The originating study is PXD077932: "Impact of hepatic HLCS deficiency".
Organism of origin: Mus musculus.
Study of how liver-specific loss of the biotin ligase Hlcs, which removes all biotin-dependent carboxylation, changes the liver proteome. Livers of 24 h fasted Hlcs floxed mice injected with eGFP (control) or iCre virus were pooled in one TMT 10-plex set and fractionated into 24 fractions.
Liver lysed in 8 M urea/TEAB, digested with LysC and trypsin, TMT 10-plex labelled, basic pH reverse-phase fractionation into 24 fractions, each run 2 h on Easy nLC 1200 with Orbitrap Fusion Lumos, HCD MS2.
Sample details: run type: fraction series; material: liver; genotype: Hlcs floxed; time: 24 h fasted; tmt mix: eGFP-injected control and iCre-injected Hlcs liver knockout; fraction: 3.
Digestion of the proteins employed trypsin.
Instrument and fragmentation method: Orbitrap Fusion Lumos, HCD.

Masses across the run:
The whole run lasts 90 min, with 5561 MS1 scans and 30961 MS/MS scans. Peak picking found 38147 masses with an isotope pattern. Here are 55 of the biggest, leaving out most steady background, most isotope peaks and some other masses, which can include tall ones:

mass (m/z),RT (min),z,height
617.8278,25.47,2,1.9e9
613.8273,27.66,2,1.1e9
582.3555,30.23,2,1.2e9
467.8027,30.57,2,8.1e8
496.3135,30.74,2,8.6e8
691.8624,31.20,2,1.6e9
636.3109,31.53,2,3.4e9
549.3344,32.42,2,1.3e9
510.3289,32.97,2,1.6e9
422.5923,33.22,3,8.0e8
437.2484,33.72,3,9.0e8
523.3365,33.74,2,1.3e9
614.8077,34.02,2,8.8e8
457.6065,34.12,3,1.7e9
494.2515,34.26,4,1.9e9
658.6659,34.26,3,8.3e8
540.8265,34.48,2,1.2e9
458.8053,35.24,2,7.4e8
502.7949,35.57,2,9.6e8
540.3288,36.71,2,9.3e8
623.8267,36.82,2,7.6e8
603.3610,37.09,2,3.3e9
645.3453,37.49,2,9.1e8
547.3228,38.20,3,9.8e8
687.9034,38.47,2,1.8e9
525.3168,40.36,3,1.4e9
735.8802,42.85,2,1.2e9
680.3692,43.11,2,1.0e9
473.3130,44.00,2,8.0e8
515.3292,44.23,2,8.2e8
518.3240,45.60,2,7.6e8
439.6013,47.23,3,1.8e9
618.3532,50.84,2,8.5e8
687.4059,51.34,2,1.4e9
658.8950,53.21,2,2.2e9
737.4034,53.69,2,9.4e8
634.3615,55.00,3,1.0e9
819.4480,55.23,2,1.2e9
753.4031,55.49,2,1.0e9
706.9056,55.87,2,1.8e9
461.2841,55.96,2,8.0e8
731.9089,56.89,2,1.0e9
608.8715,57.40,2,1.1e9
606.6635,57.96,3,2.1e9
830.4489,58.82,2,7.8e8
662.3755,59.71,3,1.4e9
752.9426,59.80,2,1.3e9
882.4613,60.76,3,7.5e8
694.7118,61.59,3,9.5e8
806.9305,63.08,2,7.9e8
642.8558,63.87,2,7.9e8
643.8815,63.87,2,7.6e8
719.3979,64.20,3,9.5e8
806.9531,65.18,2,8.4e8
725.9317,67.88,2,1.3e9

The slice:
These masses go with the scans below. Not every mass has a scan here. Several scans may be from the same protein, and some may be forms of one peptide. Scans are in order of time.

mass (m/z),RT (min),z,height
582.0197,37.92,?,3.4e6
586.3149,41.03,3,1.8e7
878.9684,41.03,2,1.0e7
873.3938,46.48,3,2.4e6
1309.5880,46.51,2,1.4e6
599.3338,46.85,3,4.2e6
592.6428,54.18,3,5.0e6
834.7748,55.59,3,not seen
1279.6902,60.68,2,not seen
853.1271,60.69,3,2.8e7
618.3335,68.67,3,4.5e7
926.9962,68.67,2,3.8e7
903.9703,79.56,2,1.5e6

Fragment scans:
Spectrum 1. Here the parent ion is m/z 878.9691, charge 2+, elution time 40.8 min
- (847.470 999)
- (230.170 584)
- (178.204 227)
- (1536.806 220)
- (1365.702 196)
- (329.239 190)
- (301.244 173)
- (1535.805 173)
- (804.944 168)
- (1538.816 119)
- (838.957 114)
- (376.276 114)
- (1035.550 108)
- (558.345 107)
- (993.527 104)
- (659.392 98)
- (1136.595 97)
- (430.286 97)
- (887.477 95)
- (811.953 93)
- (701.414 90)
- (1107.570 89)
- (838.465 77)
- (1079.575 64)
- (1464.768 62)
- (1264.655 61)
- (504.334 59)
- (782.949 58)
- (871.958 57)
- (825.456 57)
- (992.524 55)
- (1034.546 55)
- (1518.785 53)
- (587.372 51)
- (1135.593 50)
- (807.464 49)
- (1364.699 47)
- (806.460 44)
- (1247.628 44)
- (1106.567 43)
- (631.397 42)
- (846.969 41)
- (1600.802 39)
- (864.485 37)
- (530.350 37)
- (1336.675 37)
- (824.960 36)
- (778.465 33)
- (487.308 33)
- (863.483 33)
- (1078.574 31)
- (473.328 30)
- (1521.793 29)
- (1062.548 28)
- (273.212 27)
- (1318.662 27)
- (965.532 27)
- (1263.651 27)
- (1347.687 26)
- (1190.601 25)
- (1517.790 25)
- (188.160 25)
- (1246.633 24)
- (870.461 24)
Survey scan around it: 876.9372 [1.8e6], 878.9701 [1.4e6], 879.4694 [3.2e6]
Fragment ions: 376.276 -> y1 +K(+229.16), 504.334 -> y2 +Q, 329.239 -> b1 +(+229.16)-V, 430.286 -> b2 +T, 558.345 -> b3 +Q, 659.392 -> b4 +T, 806.460 -> b5 +F, 863.483 -> b6 +G, 992.524 -> b7 +E, 1106.567 -> b8 +N, 487.308 -> y2-NH3, 587.372 -> y3-CH4SO, 701.414 -> y4-CH4SO, 887.477 -> y6-CH4SO, 1034.546 -> y7-CH4SO, 1135.593 -> y8-CH4SO, 1263.651 -> y9-CH4SO, 1364.699 -> y10-CH4SO, 301.244 -> a1, 530.350 -> a3, 631.397 -> a4, 778.465 -> a5, 1078.574 -> a8, 846.969 -> parent-CH4SO^2, 870.461 -> parent-NH3^2, 230.170 -> tag ion
Leading candidate: (+229.16)-VTQTFGENM(+15.99)QK(+229.16)
Probability correct: 99%
Source protein: Apolipoprotein A-IV (Apoa4, P06728)

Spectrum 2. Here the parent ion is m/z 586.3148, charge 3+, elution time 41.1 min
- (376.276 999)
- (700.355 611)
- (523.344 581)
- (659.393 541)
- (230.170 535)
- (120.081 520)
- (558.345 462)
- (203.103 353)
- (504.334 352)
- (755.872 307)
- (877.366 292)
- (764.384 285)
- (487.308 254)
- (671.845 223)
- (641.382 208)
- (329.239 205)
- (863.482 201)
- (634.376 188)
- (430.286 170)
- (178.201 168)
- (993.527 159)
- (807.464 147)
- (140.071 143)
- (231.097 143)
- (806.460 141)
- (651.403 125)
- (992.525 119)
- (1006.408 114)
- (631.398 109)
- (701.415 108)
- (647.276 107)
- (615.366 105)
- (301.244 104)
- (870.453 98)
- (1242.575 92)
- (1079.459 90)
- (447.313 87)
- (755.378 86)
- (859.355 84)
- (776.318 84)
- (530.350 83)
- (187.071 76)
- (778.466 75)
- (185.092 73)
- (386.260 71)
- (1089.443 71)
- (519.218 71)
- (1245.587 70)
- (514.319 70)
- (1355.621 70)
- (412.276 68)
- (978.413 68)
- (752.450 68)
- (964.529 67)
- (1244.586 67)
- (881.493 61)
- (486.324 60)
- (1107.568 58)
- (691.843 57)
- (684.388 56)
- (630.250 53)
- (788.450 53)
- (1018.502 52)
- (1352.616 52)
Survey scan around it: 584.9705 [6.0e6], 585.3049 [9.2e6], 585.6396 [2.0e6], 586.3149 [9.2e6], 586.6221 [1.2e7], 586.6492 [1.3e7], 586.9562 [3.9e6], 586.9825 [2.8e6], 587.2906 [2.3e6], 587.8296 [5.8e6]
The same neutral mass as scan 1, at another charge and at about the same time. The peaks in common include that scan's b2, b3, b4, b5, b6, b7, y1 and y2.
Fragment ions: 376.276 -> y1 +K(+229.16), 504.334 -> y2 +Q, 329.239 -> b1 +(+229.16)-V, 430.286 -> b2 +T, 558.345 -> b3 +Q, 659.393 -> b4 +T, 806.460 -> b5 +F, 863.482 -> b6 +G, 992.525 -> b7 +E, 486.324 -> y2-H2O, 487.308 -> y2-NH3, 701.415 -> y4-CH4SO, 412.276 -> b2-H2O, 641.382 -> b4-H2O, 788.450 -> b5-H2O, 301.244 -> a1, 530.350 -> a3, 631.398 -> a4, 778.466 -> a5, 964.529 -> a7, 120.081 -> imm(F), 230.170 -> tag ion, 807.464 -> b5 iso1
Leading candidate: (+229.16)-VTQTFGENM(+15.99)QK(+229.16)
Probability correct: 99%
Source protein: Apolipoprotein A-IV (Apoa4, P06728)

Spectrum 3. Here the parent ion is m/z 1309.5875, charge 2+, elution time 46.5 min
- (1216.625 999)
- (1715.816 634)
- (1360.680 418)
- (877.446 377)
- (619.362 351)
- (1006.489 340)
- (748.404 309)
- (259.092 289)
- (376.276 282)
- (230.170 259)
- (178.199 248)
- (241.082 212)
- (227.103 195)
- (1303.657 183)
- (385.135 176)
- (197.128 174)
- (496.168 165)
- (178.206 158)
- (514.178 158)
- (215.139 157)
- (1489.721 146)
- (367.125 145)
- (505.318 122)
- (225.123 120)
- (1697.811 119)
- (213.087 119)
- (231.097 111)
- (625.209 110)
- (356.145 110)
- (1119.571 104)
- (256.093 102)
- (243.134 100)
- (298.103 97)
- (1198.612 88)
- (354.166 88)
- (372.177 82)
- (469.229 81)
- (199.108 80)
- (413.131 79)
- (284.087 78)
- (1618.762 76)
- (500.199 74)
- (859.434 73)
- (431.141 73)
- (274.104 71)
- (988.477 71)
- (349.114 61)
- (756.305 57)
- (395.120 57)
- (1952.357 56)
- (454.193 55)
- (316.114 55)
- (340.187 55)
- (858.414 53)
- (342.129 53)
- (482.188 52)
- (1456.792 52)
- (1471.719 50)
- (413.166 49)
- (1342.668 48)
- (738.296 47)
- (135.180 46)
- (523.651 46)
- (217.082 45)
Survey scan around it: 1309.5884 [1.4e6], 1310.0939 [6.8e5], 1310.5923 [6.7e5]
Fragment ions: 376.276 -> y1 +K(+229.16), 505.318 -> y2 +E, 619.362 -> y3 +N, 748.404 -> y4 +E, 877.446 -> y5 +E, 1006.489 -> y6 +E, 1119.571 -> y7 +L, 1216.625 -> y8 +P, 1303.657 -> y9 +S, 1360.680 -> y10 +G, 1489.721 -> y11 +E, 1618.762 -> y12 +E, 1715.816 -> y13 +P, 858.414 -> y13^2, 243.134 -> b2 +EI, 372.177 -> b3 +E, 859.434 -> y5-H2O, 988.477 -> y6-H2O, 1198.612 -> y8-H2O, 1342.668 -> y10-H2O, 1471.719 -> y11-H2O, 1697.811 -> y13-H2O, 225.123 -> b2-H2O, 354.166 -> b3-H2O, 756.305 -> b7-H2O, 215.139 -> a2, 199.108 -> EP-CO internal, 213.087 -> TE-H2O internal, 217.082 -> DT internal, 227.103 -> EP internal, 231.097 -> TE internal, 241.082 -> EE-H2O internal, 256.093 -> GDT-H2O internal, 259.092 -> EE internal, 274.104 -> GDT internal, 298.103 -> EEG-H2O internal, 316.114 -> EEG internal, 340.187 -> PLE internal, 356.145 -> EPE internal, 413.166 -> PEEG internal, 431.141 -> EEGD internal, 469.229 -> PLEE internal, 500.199 -> PEEGS internal, 230.170 -> tag ion
Leading candidate: EIEEGDTEPEEGSPLEEENEK(+229.16)
Probability correct: 99%
Source protein: Trans-Golgi network integral membrane protein 1 (Tgoln1, Q62313) (or a close relative)

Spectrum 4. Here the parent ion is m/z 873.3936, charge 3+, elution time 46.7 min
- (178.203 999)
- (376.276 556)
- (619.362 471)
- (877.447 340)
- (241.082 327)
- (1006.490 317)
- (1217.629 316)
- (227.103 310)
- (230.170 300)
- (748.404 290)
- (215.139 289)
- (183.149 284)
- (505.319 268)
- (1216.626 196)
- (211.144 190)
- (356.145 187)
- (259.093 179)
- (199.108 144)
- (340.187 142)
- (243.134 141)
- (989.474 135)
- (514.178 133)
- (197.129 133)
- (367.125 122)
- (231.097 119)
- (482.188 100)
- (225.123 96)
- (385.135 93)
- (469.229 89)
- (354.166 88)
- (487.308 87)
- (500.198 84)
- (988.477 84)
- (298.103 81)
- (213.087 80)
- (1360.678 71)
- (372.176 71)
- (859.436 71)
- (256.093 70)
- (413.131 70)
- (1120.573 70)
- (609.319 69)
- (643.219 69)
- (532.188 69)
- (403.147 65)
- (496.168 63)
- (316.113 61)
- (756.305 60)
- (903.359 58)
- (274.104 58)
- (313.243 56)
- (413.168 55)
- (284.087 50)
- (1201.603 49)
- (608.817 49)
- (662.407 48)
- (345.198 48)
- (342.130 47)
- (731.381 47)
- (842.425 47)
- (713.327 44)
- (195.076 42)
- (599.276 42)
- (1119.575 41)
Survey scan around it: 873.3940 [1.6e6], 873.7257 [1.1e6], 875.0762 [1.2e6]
Same neutral mass as scan 3, at another charge and at about the same time. Recurring here: scan 3's y2, y3, y4, y5, y6, y7, y8 and y10.
Fragment ions: 376.276 -> y1 +K(+229.16), 505.319 -> y2 +E, 619.362 -> y3 +N, 748.404 -> y4 +E, 877.447 -> y5 +E, 1006.490 -> y6 +E, 1119.575 -> y7 +L, 1216.626 -> y8 +P, 608.817 -> y8^2, 1360.678 -> y10 +GS, 243.134 -> b2 +EI, 372.176 -> b3 +E, 903.359 -> b8, 487.308 -> y2-H2O, 731.381 -> y4-NH3, 859.436 -> y5-H2O, 988.477 -> y6-H2O, 225.123 -> b2-H2O, 354.166 -> b3-H2O, 756.305 -> b7-H2O, 215.139 -> a2, 183.149 -> PL-CO internal, 199.108 -> EP-CO internal, 211.144 -> PL internal, 213.087 -> TE-H2O internal, 227.103 -> EP internal, 231.097 -> TE internal, 241.082 -> EE-H2O internal, 256.093 -> GDT-H2O internal, 259.093 -> EE internal, 274.104 -> GDT internal, 298.103 -> EEG-H2O internal, 316.113 -> EEG internal, 340.187 -> PLE internal, 356.145 -> EPE internal, 403.147 -> EGDT internal, 413.168 -> PEEG internal, 469.229 -> PLEE internal, 500.198 -> PEEGS internal, 230.170 -> tag ion, 609.319 -> y8^2 iso1
Leading candidate: EIEEGDTEPEEGSPLEEENEK(+229.16)
Probability correct: 99%
Source protein: Trans-Golgi network integral membrane protein 1 (Tgoln1, Q62313) (or a close relative)

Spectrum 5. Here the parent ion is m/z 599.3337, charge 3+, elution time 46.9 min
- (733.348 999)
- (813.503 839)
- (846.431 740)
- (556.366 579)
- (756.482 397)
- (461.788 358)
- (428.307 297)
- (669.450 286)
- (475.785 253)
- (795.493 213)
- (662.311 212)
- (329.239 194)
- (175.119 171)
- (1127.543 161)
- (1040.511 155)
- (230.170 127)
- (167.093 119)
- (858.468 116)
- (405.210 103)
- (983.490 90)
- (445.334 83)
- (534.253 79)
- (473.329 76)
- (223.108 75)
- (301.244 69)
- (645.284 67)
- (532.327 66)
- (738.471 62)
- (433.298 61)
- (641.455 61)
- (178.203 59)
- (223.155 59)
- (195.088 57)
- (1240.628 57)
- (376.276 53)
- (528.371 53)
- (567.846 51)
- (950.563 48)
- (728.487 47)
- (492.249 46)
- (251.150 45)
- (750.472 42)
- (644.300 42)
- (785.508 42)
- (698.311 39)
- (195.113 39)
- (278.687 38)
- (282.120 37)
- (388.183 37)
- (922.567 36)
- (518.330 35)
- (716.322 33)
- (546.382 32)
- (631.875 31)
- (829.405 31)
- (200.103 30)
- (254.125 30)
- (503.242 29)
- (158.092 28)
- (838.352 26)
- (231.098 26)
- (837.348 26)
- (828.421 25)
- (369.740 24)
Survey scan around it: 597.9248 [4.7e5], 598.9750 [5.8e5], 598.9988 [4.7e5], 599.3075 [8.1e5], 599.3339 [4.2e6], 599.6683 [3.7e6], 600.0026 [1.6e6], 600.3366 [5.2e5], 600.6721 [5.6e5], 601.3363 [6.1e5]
Fragment ions: 175.119 -> y1 +R, 405.210 -> y3 +TE, 534.253 -> y4 +E, 662.311 -> y5 +Q, 733.348 -> y6 +A, 846.431 -> y7 +L, 983.490 -> y8 +H, 492.249 -> y8^2, 1040.511 -> y9 +G, 1127.543 -> y10 +S, 1240.628 -> y11 +L, 329.239 -> b1 +(+229.16)-V, 428.307 -> b2 +V, 556.366 -> b3 +Q, 669.450 -> b4 +L, 756.482 -> b5 +S, 813.503 -> b6 +G, 950.563 -> b7 +H, 475.785 -> b7^2, 532.327 -> b8^2 +L, 567.846 -> b9^2 +A, 631.875 -> b10^2 +Q, 158.092 -> y1-NH3, 388.183 -> y3-NH3, 644.300 -> y5-H2O, 645.284 -> y5-NH3, 716.322 -> y6-NH3, 828.421 -> y7-H2O, 829.405 -> y7-NH3, 738.471 -> b5-H2O, 795.493 -> b6-H2O, 301.244 -> a1, 528.371 -> a3, 641.455 -> a4, 728.487 -> a5, 785.508 -> a6, 922.567 -> a7, 167.093 -> GH-CO internal, 195.088 -> GH internal, 200.103 -> AQ internal, 223.155 -> HL-CO internal, 231.098 -> ET internal, 251.150 -> HL internal, 282.120 -> SGH internal, 230.170 -> tag ion
Leading candidate: (+229.16)-VVQLSGHLAQETER
Probability correct: 99%
Source protein: Apolipoprotein A-IV (Apoa4, P06728)

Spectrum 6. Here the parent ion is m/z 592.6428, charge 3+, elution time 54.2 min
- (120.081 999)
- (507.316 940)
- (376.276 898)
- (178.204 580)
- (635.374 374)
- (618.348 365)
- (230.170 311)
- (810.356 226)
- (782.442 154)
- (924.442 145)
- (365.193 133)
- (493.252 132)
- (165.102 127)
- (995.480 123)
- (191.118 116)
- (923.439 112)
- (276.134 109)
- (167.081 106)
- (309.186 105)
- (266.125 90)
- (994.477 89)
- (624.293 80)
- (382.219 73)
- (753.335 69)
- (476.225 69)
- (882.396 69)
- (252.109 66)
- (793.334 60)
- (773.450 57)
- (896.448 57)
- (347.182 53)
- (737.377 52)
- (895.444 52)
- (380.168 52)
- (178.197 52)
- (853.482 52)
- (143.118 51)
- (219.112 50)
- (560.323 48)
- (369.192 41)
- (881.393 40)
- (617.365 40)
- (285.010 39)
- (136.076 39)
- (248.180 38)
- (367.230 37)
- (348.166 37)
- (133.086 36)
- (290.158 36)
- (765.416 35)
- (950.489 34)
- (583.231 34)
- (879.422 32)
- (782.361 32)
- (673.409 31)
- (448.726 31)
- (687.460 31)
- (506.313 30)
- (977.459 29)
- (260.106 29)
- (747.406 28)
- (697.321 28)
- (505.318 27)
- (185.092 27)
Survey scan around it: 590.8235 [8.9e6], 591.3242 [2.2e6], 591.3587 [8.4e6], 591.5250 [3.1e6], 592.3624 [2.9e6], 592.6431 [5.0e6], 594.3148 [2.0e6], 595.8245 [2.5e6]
Fragment ions: 376.276 -> y1 +K(+229.16), 507.316 -> y2 +M, 635.374 -> y3 +Q, 782.442 -> y4 +F, 853.482 -> y5 +A, 365.193 -> b3 +LNH, 493.252 -> b4 +Q, 624.293 -> b5 +M, 753.335 -> b6 +E, 810.356 -> b7 +G, 923.439 -> b8 +L, 994.477 -> b9 +A, 617.365 -> y3-H2O, 618.348 -> y3-NH3, 765.416 -> y4-NH3, 347.182 -> b3-H2O, 348.166 -> b3-NH3, 476.225 -> b4-NH3, 793.334 -> b7-NH3, 977.459 -> b9-NH3, 782.361 -> a7, 895.444 -> a8, 191.118 -> AF-CO internal, 219.112 -> AF internal, 252.109 -> NH internal, 260.106 -> QM internal, 266.125 -> HQ internal, 276.134 -> FQ internal, 380.168 -> NHQ internal, 120.081 -> imm(F), 230.170 -> tag ion, 896.448 -> a8 iso1
Leading candidate: LNHQMEGLAFQMK(+229.16)
Probability correct: 99%
Source protein: Apolipoprotein A-IV (Apoa4, P06728)

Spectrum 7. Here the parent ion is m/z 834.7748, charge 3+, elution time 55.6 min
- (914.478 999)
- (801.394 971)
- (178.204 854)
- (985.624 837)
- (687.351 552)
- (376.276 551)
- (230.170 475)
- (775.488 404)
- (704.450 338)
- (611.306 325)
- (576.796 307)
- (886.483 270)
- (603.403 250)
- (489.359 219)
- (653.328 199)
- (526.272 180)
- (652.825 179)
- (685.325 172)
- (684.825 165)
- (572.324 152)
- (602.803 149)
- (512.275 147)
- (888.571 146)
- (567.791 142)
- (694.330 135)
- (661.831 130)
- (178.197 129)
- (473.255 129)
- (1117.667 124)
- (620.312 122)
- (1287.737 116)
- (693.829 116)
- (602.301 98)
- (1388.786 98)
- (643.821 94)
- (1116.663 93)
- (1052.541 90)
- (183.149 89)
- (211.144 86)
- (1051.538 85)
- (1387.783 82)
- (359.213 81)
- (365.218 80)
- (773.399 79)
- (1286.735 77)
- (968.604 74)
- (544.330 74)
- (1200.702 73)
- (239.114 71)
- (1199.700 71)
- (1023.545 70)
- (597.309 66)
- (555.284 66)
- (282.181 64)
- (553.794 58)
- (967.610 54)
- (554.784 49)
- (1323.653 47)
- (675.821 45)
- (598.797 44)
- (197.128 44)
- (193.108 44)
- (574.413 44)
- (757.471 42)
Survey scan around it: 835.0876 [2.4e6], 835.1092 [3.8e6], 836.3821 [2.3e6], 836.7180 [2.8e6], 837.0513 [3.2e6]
Fragment ions: 376.276 -> y1 +K(+229.16), 489.359 -> y2 +L, 603.403 -> y3 +N, 704.450 -> y4 +T, 775.488 -> y5 +A, 888.571 -> y6 +L, 985.624 -> y7 +P, 1116.663 -> y8 +M, 359.213 -> b1 +(+229.16)-E, 473.255 -> b2 +N, 572.324 -> b3 +V, 687.351 -> b4 +D, 801.394 -> b5 +N, 914.478 -> b6 +L, 1051.538 -> b7 +H, 526.272 -> b7^2, 576.796 -> b8^2 +T, 620.312 -> b9^2 +S, 693.829 -> b10^2 +M(+15.99), 757.471 -> y5-H2O, 967.610 -> y7-H2O, 968.604 -> y7-NH3, 1199.700 -> y9-CH4SO, 1286.735 -> y10-CH4SO, 1387.783 -> y11-CH4SO, 567.791 -> b8-H2O^2, 611.306 -> b9-H2O^2, 684.825 -> b10-H2O^2, 544.330 -> a3, 773.399 -> a5, 886.483 -> a6, 1023.545 -> a7, 183.149 -> PL-CO internal, 211.144 -> PL internal, 239.114 -> HT internal, 282.181 -> PLA internal, 230.170 -> tag ion, 685.325 -> b10-H2O^2 iso1, 694.330 -> b10^2 iso1, 1052.541 -> b7 iso1, 1117.667 -> y8 iso1, 1200.702 -> y9-CH4SO iso1, 1287.737 -> y10-CH4SO iso1, 1388.786 -> y11-CH4SO iso1
Leading candidate: (+229.16)-ENVDNLHTSM(+15.99)MPLATNLK(+229.16)
Probability correct: 98%
Source protein: Apolipoprotein A-IV (Apoa4, P06728)

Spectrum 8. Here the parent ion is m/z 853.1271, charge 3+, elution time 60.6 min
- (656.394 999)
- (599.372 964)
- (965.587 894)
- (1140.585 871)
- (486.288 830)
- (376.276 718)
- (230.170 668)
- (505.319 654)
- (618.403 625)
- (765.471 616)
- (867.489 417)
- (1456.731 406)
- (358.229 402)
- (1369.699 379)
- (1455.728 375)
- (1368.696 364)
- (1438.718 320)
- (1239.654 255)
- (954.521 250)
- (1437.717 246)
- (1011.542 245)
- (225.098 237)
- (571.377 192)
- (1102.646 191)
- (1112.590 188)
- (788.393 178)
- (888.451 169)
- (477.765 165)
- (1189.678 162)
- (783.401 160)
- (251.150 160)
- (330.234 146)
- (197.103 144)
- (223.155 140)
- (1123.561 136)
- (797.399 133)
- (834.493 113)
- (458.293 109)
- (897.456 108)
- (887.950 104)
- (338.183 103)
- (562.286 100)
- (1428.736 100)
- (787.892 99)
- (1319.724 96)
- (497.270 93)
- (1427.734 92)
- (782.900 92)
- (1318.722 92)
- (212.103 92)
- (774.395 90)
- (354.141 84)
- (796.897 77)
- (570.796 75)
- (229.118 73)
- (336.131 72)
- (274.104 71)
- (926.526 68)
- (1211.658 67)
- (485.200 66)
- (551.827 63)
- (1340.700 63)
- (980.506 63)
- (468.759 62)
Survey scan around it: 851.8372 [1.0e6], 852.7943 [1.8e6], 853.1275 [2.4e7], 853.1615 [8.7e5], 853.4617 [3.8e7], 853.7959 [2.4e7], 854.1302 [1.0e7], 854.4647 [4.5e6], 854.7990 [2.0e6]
Fragment ions: 376.276 -> y1 +K(+229.16), 505.319 -> y2 +E, 618.403 -> y3 +L, 765.471 -> y4 +F, 965.587 -> y6 +LS, 1102.646 -> y7 +H, 551.827 -> y7^2, 1189.678 -> y8 +S, 1318.722 -> y9 +E, 358.229 -> b1 +(+229.16)-Q, 486.288 -> b2 +Q, 599.372 -> b3 +L, 656.394 -> b4 +G, 867.489 -> b6 +PN, 954.521 -> b7 +S, 1011.542 -> b8 +G, 1140.585 -> b9 +E, 1239.654 -> b10 +V, 1368.696 -> b11 +E, 1455.728 -> b12 +S, 796.897 -> b13^2 +H, 834.493 -> y5-H2O, 1123.561 -> b9-NH3, 1437.717 -> b12-H2O, 787.892 -> b13-H2O^2, 887.950 -> b15-H2O^2, 330.234 -> a1, 458.293 -> a2, 571.377 -> a3, 926.526 -> a7, 1112.590 -> a9, 1211.658 -> a10, 1340.700 -> a11, 1427.734 -> a12, 197.103 -> SH-CO internal, 212.103 -> PN internal, 223.155 -> HL-CO internal, 225.098 -> SH internal, 229.118 -> EV internal, 251.150 -> HL internal, 274.104 -> SGE internal, 336.131 -> ESH-H2O internal, 338.183 -> SHL internal, 354.141 -> ESH internal, 485.200 -> PNSGE internal, 230.170 -> tag ion, 788.393 -> b13-H2O^2 iso1, 797.399 -> b13^2 iso1, 888.451 -> b15-H2O^2 iso1, 1319.724 -> y9 iso1, 1369.699 -> b11 iso1, 1428.736 -> a12 iso1, 1438.718 -> b12-H2O iso1, 1456.731 -> b12 iso1
Leading candidate: (+229.16)-QQLGPNSGEVESHLSFLEK(+229.16)
Probability correct: 99%
Source protein: Apolipoprotein A-IV (Apoa4, P06728)

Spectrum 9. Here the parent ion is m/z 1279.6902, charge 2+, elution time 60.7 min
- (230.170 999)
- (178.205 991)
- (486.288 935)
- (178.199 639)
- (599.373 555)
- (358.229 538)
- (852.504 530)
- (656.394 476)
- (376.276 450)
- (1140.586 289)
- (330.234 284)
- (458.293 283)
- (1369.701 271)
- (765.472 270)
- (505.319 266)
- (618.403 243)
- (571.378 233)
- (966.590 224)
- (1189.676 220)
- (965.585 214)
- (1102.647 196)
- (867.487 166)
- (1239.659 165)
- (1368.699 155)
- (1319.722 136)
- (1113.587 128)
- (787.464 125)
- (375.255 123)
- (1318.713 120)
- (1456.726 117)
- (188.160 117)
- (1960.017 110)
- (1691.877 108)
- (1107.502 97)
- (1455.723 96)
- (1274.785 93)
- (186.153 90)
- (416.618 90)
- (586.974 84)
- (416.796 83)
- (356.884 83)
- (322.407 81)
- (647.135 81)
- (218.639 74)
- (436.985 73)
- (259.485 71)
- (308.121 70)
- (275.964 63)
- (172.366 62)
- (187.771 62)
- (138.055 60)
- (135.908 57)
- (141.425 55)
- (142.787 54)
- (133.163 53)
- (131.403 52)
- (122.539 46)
Fragment ions: 376.276 -> y1 +K(+229.16), 505.319 -> y2 +E, 618.403 -> y3 +L, 765.472 -> y4 +F, 852.504 -> y5 +S, 965.585 -> y6 +L, 1102.647 -> y7 +H, 1189.676 -> y8 +S, 1318.713 -> y9 +E, 358.229 -> b1 +(+229.16)-Q, 486.288 -> b2 +Q, 599.373 -> b3 +L, 656.394 -> b4 +G, 867.487 -> b6 +PN, 1140.586 -> b9 +SGE, 1239.659 -> b10 +V, 1368.699 -> b11 +E, 1455.723 -> b12 +S, 330.234 -> a1, 458.293 -> a2, 571.378 -> a3, 230.170 -> tag ion, 966.590 -> y6 iso1, 1319.722 -> y9 iso1, 1369.701 -> b11 iso1, 1456.726 -> b12 iso1
Leading candidate: (+229.16)-QQLGPNSGEVESHLSFLEK(+229.16) as its M+1 isotope
Probability correct: 99%
Source protein: Apolipoprotein A-IV (Apoa4, P06728)

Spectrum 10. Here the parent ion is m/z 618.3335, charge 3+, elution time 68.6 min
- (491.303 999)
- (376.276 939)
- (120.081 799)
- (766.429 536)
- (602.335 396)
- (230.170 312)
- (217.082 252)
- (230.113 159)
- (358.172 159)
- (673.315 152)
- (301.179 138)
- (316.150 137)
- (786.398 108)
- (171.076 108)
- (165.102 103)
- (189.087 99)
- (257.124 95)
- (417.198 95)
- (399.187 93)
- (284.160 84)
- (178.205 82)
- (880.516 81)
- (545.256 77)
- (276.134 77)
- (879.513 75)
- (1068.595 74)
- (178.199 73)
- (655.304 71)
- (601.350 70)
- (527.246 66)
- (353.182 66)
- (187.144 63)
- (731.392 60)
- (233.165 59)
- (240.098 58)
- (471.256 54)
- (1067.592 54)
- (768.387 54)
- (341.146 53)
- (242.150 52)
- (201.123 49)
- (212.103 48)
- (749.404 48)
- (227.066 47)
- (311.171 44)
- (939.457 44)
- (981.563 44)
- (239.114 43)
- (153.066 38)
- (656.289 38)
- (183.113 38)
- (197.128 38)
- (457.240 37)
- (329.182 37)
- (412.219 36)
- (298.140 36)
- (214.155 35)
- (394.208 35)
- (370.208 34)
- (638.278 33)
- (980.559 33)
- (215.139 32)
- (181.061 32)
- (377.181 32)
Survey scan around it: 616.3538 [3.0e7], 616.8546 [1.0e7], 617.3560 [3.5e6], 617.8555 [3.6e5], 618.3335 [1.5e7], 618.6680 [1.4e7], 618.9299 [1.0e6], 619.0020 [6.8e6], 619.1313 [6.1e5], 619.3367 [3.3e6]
Fragment ions: 376.276 -> y1 +K(+229.16), 491.303 -> y2 +D, 766.429 -> y4 +FQ, 879.513 -> y5 +L, 980.559 -> y6 +T, 1067.592 -> y7 +S, 217.082 -> b2 +TD, 316.150 -> b3 +V, 417.198 -> b4 +T, 545.256 -> b5 +Q, 673.315 -> b6 +Q, 786.398 -> b7 +L, 601.350 -> y3-H2O, 602.335 -> y3-NH3, 301.179 -> y3-H2O^2, 749.404 -> y4-NH3, 298.140 -> b3-H2O, 399.187 -> b4-H2O, 527.246 -> b5-H2O, 655.304 -> b6-H2O, 656.289 -> b6-NH3, 768.387 -> b7-H2O, 189.087 -> a2, 183.113 -> VT-H2O internal, 187.144 -> TL-CO internal, 197.128 -> TL-H2O internal, 201.123 -> VT internal, 212.103 -> TQ-H2O internal, 214.155 -> QL-CO internal, 215.139 -> TL internal, 230.113 -> TQ internal, 242.150 -> QL internal, 257.124 -> QQ internal, 276.134 -> FQ internal, 311.171 -> VTQ-H2O internal, 329.182 -> VTQ internal, 358.172 -> TQQ internal, 370.208 -> QQL internal, 457.240 -> VTQQ internal, 471.256 -> TQQL internal, 120.081 -> imm(F), 230.170 -> tag ion, 880.516 -> y5 iso1
Leading candidate: TDVTQQLSTLFQDK(+229.16)
Probability correct: 99%
Source protein: Apolipoprotein A-IV (Apoa4, P06728)

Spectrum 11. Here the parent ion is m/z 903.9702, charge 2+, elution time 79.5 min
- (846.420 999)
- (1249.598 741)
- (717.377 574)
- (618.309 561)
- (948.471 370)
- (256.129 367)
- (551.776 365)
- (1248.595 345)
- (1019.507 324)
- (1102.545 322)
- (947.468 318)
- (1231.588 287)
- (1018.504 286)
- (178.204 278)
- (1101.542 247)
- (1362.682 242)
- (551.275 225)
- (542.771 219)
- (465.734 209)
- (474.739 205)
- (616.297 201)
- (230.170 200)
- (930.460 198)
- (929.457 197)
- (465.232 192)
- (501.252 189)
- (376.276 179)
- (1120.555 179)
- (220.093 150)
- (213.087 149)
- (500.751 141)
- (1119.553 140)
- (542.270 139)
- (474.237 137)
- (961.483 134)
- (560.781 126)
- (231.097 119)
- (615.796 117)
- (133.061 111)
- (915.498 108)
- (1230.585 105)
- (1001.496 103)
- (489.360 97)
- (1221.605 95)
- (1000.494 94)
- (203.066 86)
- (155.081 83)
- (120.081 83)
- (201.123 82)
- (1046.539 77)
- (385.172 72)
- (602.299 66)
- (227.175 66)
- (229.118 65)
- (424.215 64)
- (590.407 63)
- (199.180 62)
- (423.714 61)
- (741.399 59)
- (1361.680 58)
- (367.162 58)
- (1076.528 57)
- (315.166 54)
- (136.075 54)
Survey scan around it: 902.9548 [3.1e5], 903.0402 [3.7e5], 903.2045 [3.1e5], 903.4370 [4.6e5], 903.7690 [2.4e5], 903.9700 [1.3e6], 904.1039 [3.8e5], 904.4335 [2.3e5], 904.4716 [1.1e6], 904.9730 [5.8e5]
Fragment ions: 133.061 -> y1 +N, 220.093 -> y2 +S, 618.309 -> b3 +(+229.16)-SWD, 717.377 -> b4 +V, 846.420 -> b5 +E, 947.468 -> b6 +T, 1018.504 -> b7 +A, 1119.553 -> b8 +T, 1248.595 -> b9 +E, 1361.680 -> b10 +L, 203.066 -> y2-NH3, 315.166 -> y3-H2O, 929.457 -> b6-H2O, 1000.494 -> b7-H2O, 1101.542 -> b8-H2O, 1230.585 -> b9-H2O, 230.170 -> tag ion, 930.460 -> b6-H2O iso1, 948.471 -> b6 iso1, 1001.496 -> b7-H2O iso1, 1019.507 -> b7 iso1, 1102.545 -> b8-H2O iso1, 1120.555 -> b8 iso1
Leading candidate: (+229.16)-SWDVETATELLLSN
Probability correct: 99%
Source protein: Ubiquitin-conjugating enzyme E2 K (Ube2k, P61087)

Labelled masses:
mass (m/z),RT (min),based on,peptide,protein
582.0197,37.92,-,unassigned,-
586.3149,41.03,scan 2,(+229.16)-VTQTFGENM(+15.99)QK(+229.16),Apoa4
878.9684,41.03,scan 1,(+229.16)-VTQTFGENM(+15.99)QK(+229.16),Apoa4
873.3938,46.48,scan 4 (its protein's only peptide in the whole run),EIEEGDTEPEEGSPLEEENEK(+229.16),Tgoln1 (or a close relative) (rests on one peptide)
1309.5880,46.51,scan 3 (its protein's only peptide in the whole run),EIEEGDTEPEEGSPLEEENEK(+229.16),Tgoln1 (or a close relative) (rests on one peptide)
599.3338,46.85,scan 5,(+229.16)-VVQLSGHLAQETER,Apoa4
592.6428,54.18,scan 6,LNHQMEGLAFQMK(+229.16),Apoa4
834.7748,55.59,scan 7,(+229.16)-ENVDNLHTSM(+15.99)MPLATNLK(+229.16),Apoa4
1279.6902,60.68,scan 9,(+229.16)-QQLGPNSGEVESHLSFLEK(+229.16) as its M+1 isotope,Apoa4
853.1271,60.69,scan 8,(+229.16)-QQLGPNSGEVESHLSFLEK(+229.16),Apoa4
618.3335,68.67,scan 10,TDVTQQLSTLFQDK(+229.16),Apoa4
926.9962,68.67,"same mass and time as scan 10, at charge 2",TDVTQQLSTLFQDK(+229.16),Apoa4
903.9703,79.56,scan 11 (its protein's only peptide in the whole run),(+229.16)-SWDVETATELLLSN,Ube2k (rests on one peptide)

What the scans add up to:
- Scans 1, 2, 5, 6, 7, 8, 9 and 10: 6 peptides of Apolipoprotein A-IV (Apoa4, P06728). These scans cover residues 52-65, 84-97, 120-130, 170-187, 234-246 and 327-345 of its 395 residues.